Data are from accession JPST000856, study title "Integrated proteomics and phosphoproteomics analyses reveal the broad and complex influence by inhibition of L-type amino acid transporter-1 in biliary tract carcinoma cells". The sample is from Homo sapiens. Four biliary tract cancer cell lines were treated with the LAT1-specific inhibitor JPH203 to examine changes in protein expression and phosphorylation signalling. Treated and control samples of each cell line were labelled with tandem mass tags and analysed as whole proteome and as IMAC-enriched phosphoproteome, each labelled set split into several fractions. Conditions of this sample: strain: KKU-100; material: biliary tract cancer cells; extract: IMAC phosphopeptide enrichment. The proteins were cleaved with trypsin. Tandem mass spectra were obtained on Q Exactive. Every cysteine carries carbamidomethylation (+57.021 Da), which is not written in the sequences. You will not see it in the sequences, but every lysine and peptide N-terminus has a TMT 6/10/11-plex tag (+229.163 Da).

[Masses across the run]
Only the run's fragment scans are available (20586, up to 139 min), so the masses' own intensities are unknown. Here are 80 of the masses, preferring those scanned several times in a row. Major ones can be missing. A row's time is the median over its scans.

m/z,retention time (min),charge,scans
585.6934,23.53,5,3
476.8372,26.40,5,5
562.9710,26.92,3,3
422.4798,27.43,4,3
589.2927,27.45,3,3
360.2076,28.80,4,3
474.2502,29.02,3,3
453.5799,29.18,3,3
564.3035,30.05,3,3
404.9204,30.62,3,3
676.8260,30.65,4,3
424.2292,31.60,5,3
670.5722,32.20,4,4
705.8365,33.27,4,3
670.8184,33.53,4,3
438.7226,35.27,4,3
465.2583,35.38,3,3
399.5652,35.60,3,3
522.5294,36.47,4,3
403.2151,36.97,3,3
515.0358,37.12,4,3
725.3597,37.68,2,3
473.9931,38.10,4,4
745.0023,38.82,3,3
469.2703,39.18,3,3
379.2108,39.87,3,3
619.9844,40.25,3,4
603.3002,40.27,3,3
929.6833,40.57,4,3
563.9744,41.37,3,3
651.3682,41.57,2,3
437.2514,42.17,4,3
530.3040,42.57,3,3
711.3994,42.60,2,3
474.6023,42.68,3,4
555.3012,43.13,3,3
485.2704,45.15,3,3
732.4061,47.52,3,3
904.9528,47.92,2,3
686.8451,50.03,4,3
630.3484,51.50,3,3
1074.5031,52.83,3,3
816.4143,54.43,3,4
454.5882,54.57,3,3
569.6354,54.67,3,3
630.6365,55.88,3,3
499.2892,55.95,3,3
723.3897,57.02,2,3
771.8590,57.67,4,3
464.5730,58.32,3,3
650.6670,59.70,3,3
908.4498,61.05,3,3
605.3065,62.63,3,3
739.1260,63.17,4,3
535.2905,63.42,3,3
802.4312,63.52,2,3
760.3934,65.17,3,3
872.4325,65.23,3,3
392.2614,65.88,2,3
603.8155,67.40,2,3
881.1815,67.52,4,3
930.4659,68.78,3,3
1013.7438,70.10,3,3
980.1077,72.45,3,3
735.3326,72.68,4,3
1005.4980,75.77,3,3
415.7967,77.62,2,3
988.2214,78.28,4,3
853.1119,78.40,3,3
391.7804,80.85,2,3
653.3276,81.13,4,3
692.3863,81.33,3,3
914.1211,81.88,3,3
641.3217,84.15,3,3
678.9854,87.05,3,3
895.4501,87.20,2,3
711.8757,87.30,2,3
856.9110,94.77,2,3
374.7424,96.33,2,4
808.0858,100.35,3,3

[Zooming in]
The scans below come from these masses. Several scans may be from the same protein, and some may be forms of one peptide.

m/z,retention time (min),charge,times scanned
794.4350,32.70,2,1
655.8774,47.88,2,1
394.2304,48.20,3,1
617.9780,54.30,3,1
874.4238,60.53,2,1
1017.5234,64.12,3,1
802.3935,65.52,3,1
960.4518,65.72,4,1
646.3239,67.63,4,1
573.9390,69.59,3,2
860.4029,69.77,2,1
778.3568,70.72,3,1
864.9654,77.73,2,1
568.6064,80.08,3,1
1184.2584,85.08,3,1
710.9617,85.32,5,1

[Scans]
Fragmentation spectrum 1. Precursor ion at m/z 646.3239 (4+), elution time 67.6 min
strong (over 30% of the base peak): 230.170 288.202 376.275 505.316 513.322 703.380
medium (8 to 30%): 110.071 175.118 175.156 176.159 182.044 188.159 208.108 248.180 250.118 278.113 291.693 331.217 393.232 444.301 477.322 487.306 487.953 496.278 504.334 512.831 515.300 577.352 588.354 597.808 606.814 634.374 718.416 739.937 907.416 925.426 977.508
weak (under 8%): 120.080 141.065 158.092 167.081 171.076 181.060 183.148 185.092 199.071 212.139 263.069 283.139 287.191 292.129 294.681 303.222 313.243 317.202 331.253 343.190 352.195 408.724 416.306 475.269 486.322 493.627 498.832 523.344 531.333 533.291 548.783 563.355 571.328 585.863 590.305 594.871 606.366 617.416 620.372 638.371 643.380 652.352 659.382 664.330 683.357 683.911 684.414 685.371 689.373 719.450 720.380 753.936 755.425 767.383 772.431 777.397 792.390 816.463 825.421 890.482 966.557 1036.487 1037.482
Putative peptide: TLS(ph)PGKENVS(ph)ALDM(ox)EK
Certainty: 0.99
Could also be: -
From: Pinin (PNN, Q9H307)
Annotation:
mz,ion
230.170,cleaved tag
303.222,a1
331.217,b1
376.275,y1
416.306,a2
444.301,b2
487.306,y2-H2O
505.316,y2
512.831,b6-H3PO4²⁺
513.322,b3-H3PO4
577.352,b7-H3PO4²⁺
588.354,y3-CH4SO
634.374,b8-H3PO4²⁺
652.352,y3
683.357,b8²⁺
683.911,b9-H3PO4²⁺
684.414,b9-H3PO4²⁺ iso1
703.380,y4-CH4SO
755.425,int(PGKEN)
767.383,y4
816.463,y5-CH4SO

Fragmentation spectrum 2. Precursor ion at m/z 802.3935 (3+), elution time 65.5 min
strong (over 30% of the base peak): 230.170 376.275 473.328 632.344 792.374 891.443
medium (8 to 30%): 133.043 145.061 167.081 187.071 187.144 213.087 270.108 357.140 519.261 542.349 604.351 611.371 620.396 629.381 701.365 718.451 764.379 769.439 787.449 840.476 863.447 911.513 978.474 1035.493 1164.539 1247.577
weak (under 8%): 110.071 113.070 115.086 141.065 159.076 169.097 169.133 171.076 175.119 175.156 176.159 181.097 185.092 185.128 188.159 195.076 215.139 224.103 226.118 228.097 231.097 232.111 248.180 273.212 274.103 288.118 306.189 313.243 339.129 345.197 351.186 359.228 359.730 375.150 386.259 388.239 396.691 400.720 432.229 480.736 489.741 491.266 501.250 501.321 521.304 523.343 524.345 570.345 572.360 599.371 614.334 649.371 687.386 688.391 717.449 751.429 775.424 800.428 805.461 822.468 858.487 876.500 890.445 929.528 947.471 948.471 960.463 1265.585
Putative peptide: DSSLCVSGETLAAGTSS(ph)PK
Certainty: 0.95
Could also be: -
From: TATA element modulatory factor (TMF1, P82094)
Annotation:
mz,ion
133.043,Imm-C(cam)
141.065,int(GT-H2O)
145.061,int(SG)
159.076,int(GT)
185.128,int(LA)
187.071,int(GE)
187.144,int(TL-CO)
213.087,int(ET-H2O)
215.139,int(TL)
230.170,cleaved tag
231.097,int(ET)
270.108,int(GET-H2O)
274.103,int(SGE)
288.118,int(GET)
345.197,b1
375.150,int(SGET)
376.275,y1
432.229,b2
473.328,y2
491.266,a3
501.250,b3-H2O
519.261,b3
542.349,y3-H3PO4
604.351,a4
614.334,b4-H2O
629.381,y4-H3PO4
632.344,b4
764.379,a5
787.449,y6-H3PO4
792.374,b5
858.487,y7-H3PO4
863.447,a6
891.443,b6
929.528,y8-H3PO4
960.463,b7-H2O
978.474,b7
1035.493,b8
1164.539,b9
1247.577,b10-H2O
1265.585,b10

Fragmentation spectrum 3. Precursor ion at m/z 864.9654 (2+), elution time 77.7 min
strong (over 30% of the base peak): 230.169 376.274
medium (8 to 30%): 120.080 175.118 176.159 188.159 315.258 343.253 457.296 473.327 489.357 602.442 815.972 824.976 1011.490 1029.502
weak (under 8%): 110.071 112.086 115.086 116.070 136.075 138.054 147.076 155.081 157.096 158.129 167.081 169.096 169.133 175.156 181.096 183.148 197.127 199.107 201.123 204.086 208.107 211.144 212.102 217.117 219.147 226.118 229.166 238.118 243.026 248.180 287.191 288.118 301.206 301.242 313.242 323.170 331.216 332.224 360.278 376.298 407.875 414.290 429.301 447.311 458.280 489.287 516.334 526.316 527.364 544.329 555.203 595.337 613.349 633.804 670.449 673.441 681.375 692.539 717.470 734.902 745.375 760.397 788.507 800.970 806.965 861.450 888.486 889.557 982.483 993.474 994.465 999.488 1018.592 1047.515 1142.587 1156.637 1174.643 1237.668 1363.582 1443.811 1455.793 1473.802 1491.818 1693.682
Putative peptide: LNSS(ph)ETADLLK
Certainty: 0.95
Could also be: -
From: TATA element modulatory factor (TMF1, P82094)
Annotation:
mz,ion
230.169,cleaved tag
288.118,int(TAD)
315.258,a1
343.253,b1
376.274,y1
429.301,a2
457.296,b2
489.357,y2
516.334,a3
526.316,b3-H2O
544.329,b3
602.442,y3
613.349,b4-H3PO4
717.470,y4
788.507,y5
815.972,precursor-H3PO4²⁺
889.557,y6
1018.592,y7
1029.502,b8-H3PO4
1142.587,b9-H3PO4
1174.643,y9-H3PO4

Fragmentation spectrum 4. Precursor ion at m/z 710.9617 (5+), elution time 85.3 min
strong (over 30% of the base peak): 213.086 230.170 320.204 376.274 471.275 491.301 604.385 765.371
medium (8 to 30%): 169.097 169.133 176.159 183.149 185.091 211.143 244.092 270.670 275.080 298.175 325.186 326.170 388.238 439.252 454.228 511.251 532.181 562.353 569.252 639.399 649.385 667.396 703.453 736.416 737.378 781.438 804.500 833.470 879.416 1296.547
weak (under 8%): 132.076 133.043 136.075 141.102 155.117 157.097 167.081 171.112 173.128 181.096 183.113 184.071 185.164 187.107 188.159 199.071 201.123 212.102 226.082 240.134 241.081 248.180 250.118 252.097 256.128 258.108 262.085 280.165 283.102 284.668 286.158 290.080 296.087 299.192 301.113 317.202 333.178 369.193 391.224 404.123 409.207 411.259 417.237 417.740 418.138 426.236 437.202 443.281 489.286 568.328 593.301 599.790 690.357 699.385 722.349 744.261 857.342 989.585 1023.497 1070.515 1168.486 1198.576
Putative peptide: SAT(ph)PVNCEQPDILVSSTPINEGQTVLDK
Certainty: 0.99
Could also be: -
From: TATA element modulatory factor (TMF1, P82094)
Annotation:
mz,ion
133.043,Imm-C(cam)
169.097,int(VS-H2O)
173.128,int(TV-CO)
183.113,int(TV-H2O)
183.149,int(PI-CO)
185.091,int(PD-CO)
187.107,int(VS)
201.123,int(TV)
211.143,int(PI)
213.086,int(PD)
226.082,int(NE-H2O)
230.170,cleaved tag
244.092,int(NE)
258.108,int(EQ)
262.085,int(CE-CO)
275.080,int(NC)
283.102,int(NEG-H2O)
290.080,int(CE)
301.113,int(NEG)
317.202,b1
325.186,int(PIN)
326.170,int(PDI)
376.274,y1
388.238,b2
404.123,int(NCE)
418.138,int(CEQ)
426.236,int(TPIN)
439.252,int(PDIL)
454.228,int(QPDI)
471.275,b3-H3PO4
491.301,y2
511.251,int(PINEG)
532.181,int(NCEQ)
568.328,b4-H3PO4
569.252,b3
604.385,y3
667.396,b5-H3PO4
703.453,y4
737.378,a5
765.371,b5
781.438,b6-H3PO4
804.500,y5
879.416,b6
989.585,y7
1070.515,b8-H3PO4
1168.486,b8
1198.576,b9-H3PO4
1296.547,b9

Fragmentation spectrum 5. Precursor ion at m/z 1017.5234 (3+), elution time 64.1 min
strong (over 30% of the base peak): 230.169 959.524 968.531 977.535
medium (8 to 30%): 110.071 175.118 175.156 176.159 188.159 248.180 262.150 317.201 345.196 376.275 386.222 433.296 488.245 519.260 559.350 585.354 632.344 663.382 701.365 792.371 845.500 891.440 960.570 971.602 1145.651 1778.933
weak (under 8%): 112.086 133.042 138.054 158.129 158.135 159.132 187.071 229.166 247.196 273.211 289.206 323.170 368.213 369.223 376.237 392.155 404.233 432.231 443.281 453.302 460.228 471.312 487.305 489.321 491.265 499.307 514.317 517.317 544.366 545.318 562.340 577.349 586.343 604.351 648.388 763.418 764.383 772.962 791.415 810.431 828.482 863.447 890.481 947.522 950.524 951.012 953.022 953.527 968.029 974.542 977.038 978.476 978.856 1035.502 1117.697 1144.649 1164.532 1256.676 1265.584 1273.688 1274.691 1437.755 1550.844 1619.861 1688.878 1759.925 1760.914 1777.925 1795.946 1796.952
Putative peptide: DSSLCVSGETLAAGTSS(ph)PKTEGK via the M+1 peak
Certainty: 0.70
Could also be: DSSLCVSGETLAAGTS(ph)SPKTEGK via the M+1 peak (confidence 0.15); DSSLCVSGETLAAGT(ph)SSPKTEGK via the M+1 peak (confidence 0.10)
These differ only in where the modification sits.
From: TATA element modulatory factor (TMF1, P82094)
Annotation for the leading candidate:
mz,ion
133.042,Imm-C(cam)
230.169,cleaved tag
317.201,a1
345.196,b1
376.275,y1
404.233,a2
432.231,b2
433.296,y2
491.265,a3
519.260,b3
545.318,y3-NH3
559.350,y6²⁺
562.340,y3
604.351,a4
632.344,b4
663.382,y4
764.383,a5
792.371,b5
863.447,a6
891.440,b6
978.476,b7
1035.502,b8
1117.697,y6
1164.532,b9
1265.584,b10

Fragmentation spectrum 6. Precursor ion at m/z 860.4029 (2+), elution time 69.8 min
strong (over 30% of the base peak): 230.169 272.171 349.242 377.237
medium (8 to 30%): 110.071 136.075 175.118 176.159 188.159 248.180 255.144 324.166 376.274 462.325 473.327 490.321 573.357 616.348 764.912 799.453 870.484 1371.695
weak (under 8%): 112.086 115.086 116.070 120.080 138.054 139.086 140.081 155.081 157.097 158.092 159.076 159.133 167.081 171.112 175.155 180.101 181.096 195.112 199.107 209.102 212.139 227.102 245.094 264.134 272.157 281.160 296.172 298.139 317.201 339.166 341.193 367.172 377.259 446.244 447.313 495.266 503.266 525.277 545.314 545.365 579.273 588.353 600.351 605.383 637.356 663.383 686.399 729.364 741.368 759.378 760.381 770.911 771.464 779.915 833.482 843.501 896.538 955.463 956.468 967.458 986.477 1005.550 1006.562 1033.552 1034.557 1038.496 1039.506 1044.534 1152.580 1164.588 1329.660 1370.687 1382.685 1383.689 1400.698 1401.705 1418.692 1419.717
Putative peptide: FLM(ox)PEAYPSS(ph)PR
Certainty: 0.95
Could also be: -
From: Signal-induced proliferation-associated 1-like protein 1 (SIPA1L1, O43166)
Annotation:
mz,ion
112.086,Imm-R-NH3
120.080,Imm-F
136.075,Imm-Y
158.092,y1-NH3
175.118,y1
230.169,cleaved tag
255.144,y2-NH3
272.171,y2
298.139,int(PEA)
341.193,y3-H3PO4
349.242,a1
377.237,b1
462.325,a2
490.321,b2
525.277,y5-H3PO4
573.357,b3-CH4SO
637.356,b3
759.378,y7-H3PO4
799.453,b5-CH4SO
870.484,b6-CH4SO
1033.552,b7-CH4SO
1034.557,b7-CH4SO iso1

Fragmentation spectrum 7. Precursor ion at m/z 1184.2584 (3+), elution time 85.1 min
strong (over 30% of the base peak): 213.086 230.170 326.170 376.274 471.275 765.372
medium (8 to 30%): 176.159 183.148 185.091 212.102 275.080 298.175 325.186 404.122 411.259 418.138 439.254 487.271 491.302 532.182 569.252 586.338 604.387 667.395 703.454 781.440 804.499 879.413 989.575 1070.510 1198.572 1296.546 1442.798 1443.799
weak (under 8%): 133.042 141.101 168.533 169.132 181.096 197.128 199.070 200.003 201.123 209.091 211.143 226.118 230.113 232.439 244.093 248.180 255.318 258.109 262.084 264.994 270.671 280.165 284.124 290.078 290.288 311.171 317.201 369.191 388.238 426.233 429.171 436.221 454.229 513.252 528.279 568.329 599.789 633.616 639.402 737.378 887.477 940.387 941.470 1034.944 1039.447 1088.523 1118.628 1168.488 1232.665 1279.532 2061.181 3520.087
The same neutral mass as scan 4, at another charge and at about the same time. Recurring here: that scan's b8, b9, y1, y2, y3, y4, y5 and y7.
Putative peptide: SAT(ph)PVNCEQPDILVSSTPINEGQTVLDK
Certainty: 0.99
Could also be: -
From: TATA element modulatory factor (TMF1, P82094)
Annotation:
mz,ion
133.042,Imm-C(cam)
169.132,int(PV-CO)
183.148,int(PI-CO)
185.091,int(PD-CO)
197.128,int(PV)
201.123,int(TV)
211.143,int(PI)
212.102,int(QT-H2O)
213.086,int(PD)
226.118,int(QP)
230.113,int(QT)
230.170,cleaved tag
244.093,int(NE)
258.109,int(EQ)
262.084,int(CE-CO)
275.080,int(NC)
290.078,int(CE)
311.171,int(PVN)
317.201,b1
325.186,int(PIN)
326.170,int(PDI)
376.274,y1
388.238,b2
404.122,int(NCE)
418.138,int(CEQ)
426.233,int(TPIN)
429.171,int(NEGQ)
439.254,int(PDIL)
454.229,int(QPDI)
471.275,b3-H3PO4
491.302,y2
532.182,int(NCEQ)
568.329,b4-H3PO4
569.252,b3
604.387,y3
667.395,b5-H3PO4
703.454,y4
737.378,a5
765.372,b5
781.440,b6-H3PO4
804.499,y5
879.413,b6
941.470,b7-H3PO4
989.575,y7
1039.447,b7
1070.510,b8-H3PO4
1118.628,y8
1168.488,b8
1198.572,b9-H3PO4
1232.665,y9
1296.546,b9
1442.798,y11
1443.799,y11 iso1

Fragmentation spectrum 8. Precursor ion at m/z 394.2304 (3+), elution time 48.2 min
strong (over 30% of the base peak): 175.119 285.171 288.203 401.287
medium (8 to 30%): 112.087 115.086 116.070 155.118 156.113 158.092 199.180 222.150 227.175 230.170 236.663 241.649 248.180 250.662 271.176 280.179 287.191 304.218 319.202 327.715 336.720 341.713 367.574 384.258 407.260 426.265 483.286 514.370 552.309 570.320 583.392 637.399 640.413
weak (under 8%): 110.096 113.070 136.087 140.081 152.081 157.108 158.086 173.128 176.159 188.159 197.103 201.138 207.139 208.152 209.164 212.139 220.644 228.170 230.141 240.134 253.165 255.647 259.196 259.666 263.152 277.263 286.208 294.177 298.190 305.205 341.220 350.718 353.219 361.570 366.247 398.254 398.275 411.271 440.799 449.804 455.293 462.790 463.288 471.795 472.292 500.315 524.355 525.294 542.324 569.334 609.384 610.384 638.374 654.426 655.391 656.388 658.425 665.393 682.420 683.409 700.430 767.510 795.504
Putative peptide: GRGS(ph)LLLR
Certainty: 0.99
Could also be: -
From: Pinin (PNN, Q9H307)
Annotation:
mz,ion
112.087,Imm-R-NH3
157.108,y1-H2O
158.092,y1-NH3
175.119,y1
199.180,int(LL-CO)
222.150,b2²⁺
227.175,int(LL)
230.170,cleaved tag
250.662,b3²⁺
259.196,a1
271.176,y2-NH3
285.171,b4-H3PO4²⁺
287.191,b1
288.203,y2
341.713,b5-H3PO4²⁺
361.570,precursor-H3PO4³⁺
384.258,y3-NH3
398.254,b6-H3PO4²⁺
401.287,y3
426.265,b2-NH3
483.286,b3-NH3
500.315,b3
514.370,y4
569.334,b4-H3PO4
583.392,y5-H3PO4
640.413,y6-H3PO4
682.420,b5-H3PO4
795.504,b6-H3PO4

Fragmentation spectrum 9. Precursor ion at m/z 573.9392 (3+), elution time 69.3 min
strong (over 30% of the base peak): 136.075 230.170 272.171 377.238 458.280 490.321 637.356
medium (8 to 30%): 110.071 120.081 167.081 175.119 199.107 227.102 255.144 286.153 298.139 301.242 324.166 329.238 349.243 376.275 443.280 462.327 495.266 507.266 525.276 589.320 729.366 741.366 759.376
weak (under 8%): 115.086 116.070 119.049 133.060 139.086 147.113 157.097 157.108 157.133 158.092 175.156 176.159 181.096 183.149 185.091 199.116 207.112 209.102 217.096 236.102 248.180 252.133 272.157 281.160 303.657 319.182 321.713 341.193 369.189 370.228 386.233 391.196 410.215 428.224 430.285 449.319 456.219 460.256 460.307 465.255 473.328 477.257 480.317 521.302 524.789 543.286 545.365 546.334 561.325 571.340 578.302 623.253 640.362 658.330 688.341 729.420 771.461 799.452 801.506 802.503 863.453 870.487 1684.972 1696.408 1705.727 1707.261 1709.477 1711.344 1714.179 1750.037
The same neutral mass as scan 6, in a different charge state and at about the same time. The peaks in common include scan 6's b1, b2, b3, y1 and y2.
Putative peptide: FLM(ox)PEAYPSS(ph)PR
Certainty: 0.95
Could also be: -
From: Signal-induced proliferation-associated 1-like protein 1 (SIPA1L1, O43166)
Annotation:
mz,ion
120.081,Imm-F
136.075,Imm-Y
157.097,int(PS-CO)
157.108,y1-H2O
158.092,y1-NH3
167.081,int(PS-H2O)
175.119,y1
185.091,int(PS)
199.107,int(PE-CO)
227.102,int(PE)
230.170,cleaved tag
255.144,y2-NH3
272.171,y2
298.139,int(PEA)
341.193,y3-H3PO4
349.243,a1
377.238,b1
428.224,y4-H3PO4
462.327,a2
490.321,b2
525.276,y5-H3PO4
623.253,y5
637.356,b3
688.341,y6-H3PO4
759.376,y7-H3PO4
799.452,b5-CH4SO
863.453,b5
870.487,b6-CH4SO

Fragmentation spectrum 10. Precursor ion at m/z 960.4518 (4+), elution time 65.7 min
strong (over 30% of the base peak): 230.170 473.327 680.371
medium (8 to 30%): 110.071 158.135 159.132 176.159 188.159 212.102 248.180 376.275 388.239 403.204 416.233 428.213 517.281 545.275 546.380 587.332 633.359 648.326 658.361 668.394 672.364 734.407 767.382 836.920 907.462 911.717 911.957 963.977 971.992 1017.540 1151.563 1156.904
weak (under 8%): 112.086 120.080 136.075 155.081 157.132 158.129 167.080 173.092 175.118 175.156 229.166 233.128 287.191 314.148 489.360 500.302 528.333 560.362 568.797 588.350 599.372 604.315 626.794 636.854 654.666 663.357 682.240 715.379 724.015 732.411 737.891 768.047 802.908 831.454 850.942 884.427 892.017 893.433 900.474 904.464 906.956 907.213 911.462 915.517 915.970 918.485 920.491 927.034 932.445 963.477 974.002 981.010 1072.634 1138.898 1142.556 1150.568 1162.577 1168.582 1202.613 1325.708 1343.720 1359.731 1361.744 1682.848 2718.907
Putative peptide: GEELGKS(ph)SDLEDNRS(ph)EDSVRPWTCPK
Certainty: 0.55
Could also be: GEELGKSS(ph)DLEDNRS(ph)EDSVRPWTCPK (confidence 0.40)
These differ only in where the modification sits.
From: Signal-induced proliferation-associated 1-like protein 1 (SIPA1L1, O43166)
Annotation for the leading candidate:
mz,ion
112.086,Imm-R-NH3
230.170,cleaved tag
287.191,b1
376.275,y1
388.239,a2
416.233,b2
473.327,y2
517.281,a3
545.275,b3
587.332,y7²⁺
633.359,y3
636.854,y8²⁺
658.361,b4
672.364,b9-H3PO4²⁺
680.371,y9²⁺
715.379,b5
734.407,y4
737.891,y10²⁺
836.920,y12-H3PO4²⁺
850.942,b12-H3PO4²⁺
920.491,y5
971.992,y14-H3PO4²⁺
1017.540,y6
1072.634,b6
1150.568,y17-H3PO4²⁺
1343.720,b9-H3PO4
1359.731,y9

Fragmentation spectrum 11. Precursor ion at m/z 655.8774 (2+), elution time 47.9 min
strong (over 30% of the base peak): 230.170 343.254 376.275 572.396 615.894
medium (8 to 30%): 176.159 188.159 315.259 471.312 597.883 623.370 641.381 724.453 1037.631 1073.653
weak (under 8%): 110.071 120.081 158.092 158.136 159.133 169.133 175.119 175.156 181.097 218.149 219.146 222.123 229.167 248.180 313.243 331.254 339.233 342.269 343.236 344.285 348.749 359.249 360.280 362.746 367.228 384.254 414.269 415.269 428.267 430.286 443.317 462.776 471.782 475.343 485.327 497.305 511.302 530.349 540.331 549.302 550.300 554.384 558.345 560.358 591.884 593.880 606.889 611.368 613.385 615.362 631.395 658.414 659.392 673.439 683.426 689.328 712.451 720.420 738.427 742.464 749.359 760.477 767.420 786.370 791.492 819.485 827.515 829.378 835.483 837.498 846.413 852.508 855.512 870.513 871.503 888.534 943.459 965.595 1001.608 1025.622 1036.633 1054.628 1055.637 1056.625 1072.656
Putative peptide: IQST(ph)PVK
Certainty: 0.95
Could also be: IQS(ph)TPVK (confidence 0.05)
These differ only in where the modification sits.
From: Ras-related protein Rab-1A (RAB1A, P62820)
Annotation for the leading candidate:
mz,ion
230.170,cleaved tag
315.259,a1
343.254,b1
359.249,y1-NH3
376.275,y1
443.317,a2
471.312,b2
475.343,y2
530.349,a3
540.331,b3-H2O
554.384,y3-H2O
558.345,b3
572.396,y3
606.889,precursor-H3PO4²⁺
641.381,b4-H3PO4
738.427,b5-H3PO4
742.464,y5-H3PO4
837.498,b6-H3PO4

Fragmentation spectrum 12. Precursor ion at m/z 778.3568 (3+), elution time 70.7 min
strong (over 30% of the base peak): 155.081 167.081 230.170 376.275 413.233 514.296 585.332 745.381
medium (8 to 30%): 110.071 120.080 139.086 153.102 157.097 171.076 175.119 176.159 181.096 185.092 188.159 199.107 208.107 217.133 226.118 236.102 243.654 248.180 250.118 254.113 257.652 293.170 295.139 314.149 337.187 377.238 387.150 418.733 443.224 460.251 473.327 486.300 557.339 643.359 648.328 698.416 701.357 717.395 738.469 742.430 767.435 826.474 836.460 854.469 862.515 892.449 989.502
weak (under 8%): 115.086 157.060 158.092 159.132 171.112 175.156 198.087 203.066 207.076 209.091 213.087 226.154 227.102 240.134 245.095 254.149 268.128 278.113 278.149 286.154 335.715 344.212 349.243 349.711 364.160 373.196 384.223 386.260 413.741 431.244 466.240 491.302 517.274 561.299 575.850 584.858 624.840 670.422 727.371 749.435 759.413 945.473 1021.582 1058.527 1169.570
Putative peptide: FHALS(ph)SPQS(ph)PFPSTPTSR
Certainty: 0.75
Could also be: FHALSS(ph)PQS(ph)PFPSTPTSR (confidence 0.20)
These differ only in where the modification sits.
From: Signal-induced proliferation-associated 1-like protein 1 (SIPA1L1, O43166)
Annotation for the leading candidate:
mz,ion
110.071,Imm-H
120.080,Imm-F
158.092,y1-NH3
175.119,y1
230.170,cleaved tag
257.652,b2²⁺
293.170,b3²⁺
349.243,a1
349.711,b4²⁺
373.196,y7²⁺
377.238,b1
384.223,b5-H3PO4²⁺
443.224,y4-NH3
460.251,y4
486.300,a2
514.296,b2
557.339,a3
561.299,y5
585.332,b3
648.328,y6
670.422,a4
698.416,b4
727.371,y7-H2O
745.381,y7
767.435,b5-H3PO4
854.469,b6-H3PO4
892.449,y8
989.502,y9
1058.527,y10-H3PO4

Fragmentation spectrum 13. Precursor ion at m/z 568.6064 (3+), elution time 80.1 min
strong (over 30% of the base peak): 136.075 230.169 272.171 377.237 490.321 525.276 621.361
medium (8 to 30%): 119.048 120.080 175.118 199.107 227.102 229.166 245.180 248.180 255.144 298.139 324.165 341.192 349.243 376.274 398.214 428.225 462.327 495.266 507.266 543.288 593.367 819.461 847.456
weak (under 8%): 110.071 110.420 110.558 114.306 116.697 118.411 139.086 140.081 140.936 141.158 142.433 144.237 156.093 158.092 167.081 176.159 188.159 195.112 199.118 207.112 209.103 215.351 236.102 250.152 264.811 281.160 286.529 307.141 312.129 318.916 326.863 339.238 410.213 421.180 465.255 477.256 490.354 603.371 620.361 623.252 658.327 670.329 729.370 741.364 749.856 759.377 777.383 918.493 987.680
Relative to scan 6, the neutral mass is about 15.99 Da lighter. The peaks in common include that scan's b1, b2, y1 and y2. Moved by the same mass: that scan's b3 to 621.361.
Putative peptide: FLMPEAYPSS(ph)PR
Certainty: 0.98
Could also be: -
From: Signal-induced proliferation-associated 1-like protein 1 (SIPA1L1, O43166)
Annotation:
mz,ion
120.080,Imm-F
136.075,Imm-Y
158.092,y1-NH3
175.118,y1
199.107,int(PE-CO)
227.102,int(PE)
230.169,cleaved tag
255.144,y2-NH3
272.171,y2
298.139,int(PEA)
312.129,y5²⁺
341.192,y3-H3PO4
349.243,a1
377.237,b1
428.225,y4-H3PO4
462.327,a2
490.321,b2
525.276,y5-H3PO4
593.367,a3
621.361,b3
623.252,y5
759.377,y7-H3PO4
819.461,a5
847.456,b5
918.493,b6

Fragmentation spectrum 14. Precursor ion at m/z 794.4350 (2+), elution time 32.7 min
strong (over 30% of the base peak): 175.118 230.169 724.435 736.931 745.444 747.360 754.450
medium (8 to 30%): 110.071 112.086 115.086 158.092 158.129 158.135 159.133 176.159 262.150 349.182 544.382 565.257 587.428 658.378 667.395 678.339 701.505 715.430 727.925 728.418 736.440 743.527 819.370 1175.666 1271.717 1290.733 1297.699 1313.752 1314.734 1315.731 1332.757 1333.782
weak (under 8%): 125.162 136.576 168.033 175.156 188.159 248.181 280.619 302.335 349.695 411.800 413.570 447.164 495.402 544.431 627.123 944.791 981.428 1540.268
Putative peptide: KRS(ph)ISESSR
Certainty: 0.98
Could also be: -
From: Pinin (PNN, Q9H307)
Annotation:
mz,ion
112.086,Imm-R-NH3
158.092,y1-NH3
175.118,y1
230.169,cleaved tag
262.150,y2
349.182,y3
565.257,y5
587.428,b1
678.339,y6
743.527,b2
745.444,precursor-H3PO4²⁺
747.360,y7-H3PO4

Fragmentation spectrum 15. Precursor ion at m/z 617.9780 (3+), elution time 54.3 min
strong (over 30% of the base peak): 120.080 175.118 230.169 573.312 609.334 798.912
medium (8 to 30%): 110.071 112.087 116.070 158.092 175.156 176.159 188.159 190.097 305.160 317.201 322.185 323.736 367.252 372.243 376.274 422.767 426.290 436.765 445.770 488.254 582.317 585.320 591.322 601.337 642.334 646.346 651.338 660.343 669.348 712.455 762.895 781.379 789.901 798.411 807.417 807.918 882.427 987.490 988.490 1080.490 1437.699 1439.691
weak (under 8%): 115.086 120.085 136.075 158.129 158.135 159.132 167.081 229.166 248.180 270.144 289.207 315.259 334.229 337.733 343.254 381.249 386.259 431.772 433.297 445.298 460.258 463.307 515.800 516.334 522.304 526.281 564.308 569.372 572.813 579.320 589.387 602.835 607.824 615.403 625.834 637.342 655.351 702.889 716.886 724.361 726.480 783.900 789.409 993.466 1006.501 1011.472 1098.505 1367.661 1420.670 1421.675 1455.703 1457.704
Putative peptide: SKS(ph)ETGDSSIFR
Certainty: 0.95
Could also be: -
From: Signal-induced proliferation-associated 1-like protein 1 (SIPA1L1, O43166)
Annotation:
mz,ion
112.087,Imm-R-NH3
120.080,Imm-F
158.092,y1-NH3
175.118,y1
230.169,cleaved tag
289.207,a1
305.160,y2-NH3
317.201,b1
322.185,y2
337.733,b2²⁺
372.243,b3-H3PO4²⁺
436.765,b4-H3PO4²⁺
515.800,b6-H3PO4²⁺
522.304,y4
573.312,b7-H3PO4²⁺
585.320,precursor-H3PO4³⁺
591.322,y5-H2O
609.334,y5
660.343,b9-H3PO4²⁺
716.886,b10-H3PO4²⁺
724.361,y6
781.379,y7
882.427,y8
993.466,y9-H2O
1011.472,y9
1080.490,y10-H3PO4

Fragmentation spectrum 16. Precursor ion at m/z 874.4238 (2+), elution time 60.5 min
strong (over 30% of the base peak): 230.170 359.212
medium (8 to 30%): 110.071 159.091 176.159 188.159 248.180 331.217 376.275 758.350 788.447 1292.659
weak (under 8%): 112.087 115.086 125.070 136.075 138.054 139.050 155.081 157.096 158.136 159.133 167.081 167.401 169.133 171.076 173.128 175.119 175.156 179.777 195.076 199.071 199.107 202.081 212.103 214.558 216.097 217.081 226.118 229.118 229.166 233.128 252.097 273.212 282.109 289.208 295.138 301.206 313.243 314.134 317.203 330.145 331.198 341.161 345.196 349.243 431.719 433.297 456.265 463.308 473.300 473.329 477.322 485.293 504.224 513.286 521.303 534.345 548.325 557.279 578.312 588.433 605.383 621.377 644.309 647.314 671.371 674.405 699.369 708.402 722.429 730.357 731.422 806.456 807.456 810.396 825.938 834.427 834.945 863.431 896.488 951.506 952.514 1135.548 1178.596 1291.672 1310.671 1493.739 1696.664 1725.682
Putative peptide: EPGWYGGS(ph)QTK
Certainty: 0.99
Could also be: -
From: Isoform 2 of Integral membrane protein GPR137 (GPR137, Q96N19-2) (or a close relative)
Annotation:
mz,ion
136.075,Imm-Y
159.091,Imm-W
230.170,cleaved tag
331.217,a1
341.161,int(PGW)
359.212,b1
376.275,y1
456.265,b2
477.322,y2
485.293,a3
504.224,int(PGWY)
513.286,b3
605.383,y3
671.371,a4
674.405,y4-H3PO4
699.369,b4
731.422,y5-H3PO4
788.447,y6-H3PO4
951.506,y7-H3PO4
1291.672,y10-H3PO4

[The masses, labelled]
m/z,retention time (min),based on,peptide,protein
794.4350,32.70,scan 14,KRS(ph)ISESSR,PNN
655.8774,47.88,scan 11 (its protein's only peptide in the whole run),IQST(ph)PVK (site uncertain),RAB1A (rests on one peptide)
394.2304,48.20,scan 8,GRGS(ph)LLLR,PNN
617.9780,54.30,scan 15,SKS(ph)ETGDSSIFR,SIPA1L1
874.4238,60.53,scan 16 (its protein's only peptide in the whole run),EPGWYGGS(ph)QTK,GPR137 (or a close relative) (rests on one peptide)
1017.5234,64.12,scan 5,DSSLCVSGETLAAGTSS(ph)PKTEGK via the M+1 peak (site uncertain),TMF1
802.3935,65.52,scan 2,DSSLCVSGETLAAGTSS(ph)PK,TMF1
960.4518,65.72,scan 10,GEELGKS(ph)SDLEDNRS(ph)EDSVRPWTCPK (site uncertain),SIPA1L1
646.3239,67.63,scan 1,TLS(ph)PGKENVS(ph)ALDM(ox)EK,PNN
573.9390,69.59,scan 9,FLM(ox)PEAYPSS(ph)PR,SIPA1L1
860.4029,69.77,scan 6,FLM(ox)PEAYPSS(ph)PR,SIPA1L1
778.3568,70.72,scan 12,FHALS(ph)SPQS(ph)PFPSTPTSR (site uncertain),SIPA1L1
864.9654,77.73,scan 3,LNSS(ph)ETADLLK,TMF1
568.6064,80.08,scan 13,FLMPEAYPSS(ph)PR,SIPA1L1
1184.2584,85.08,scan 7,SAT(ph)PVNCEQPDILVSSTPINEGQTVLDK,TMF1
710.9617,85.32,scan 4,SAT(ph)PVNCEQPDILVSSTPINEGQTVLDK,TMF1

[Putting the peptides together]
- Scans 1, 8 and 14: 3 peptides of Pinin (PNN, Q9H307). These scans cover residues 55-62, 441-456 and 688-696 of its 717 residues.
- Scans 2, 3, 4, 5 and 7: 4 peptides of TATA element modulatory factor (TMF1, P82094). These scans cover residues 154-176, 399-426 and 539-549 of its 1093 residues.
- Scans 6, 9, 10, 12, 13 and 15: 4 peptides of Signal-induced proliferation-associated 1-like protein 1 (SIPA1L1, O43166). These scans cover residues 153-164, 286-297, 304-329 and 1560-1577 of its 1804 residues.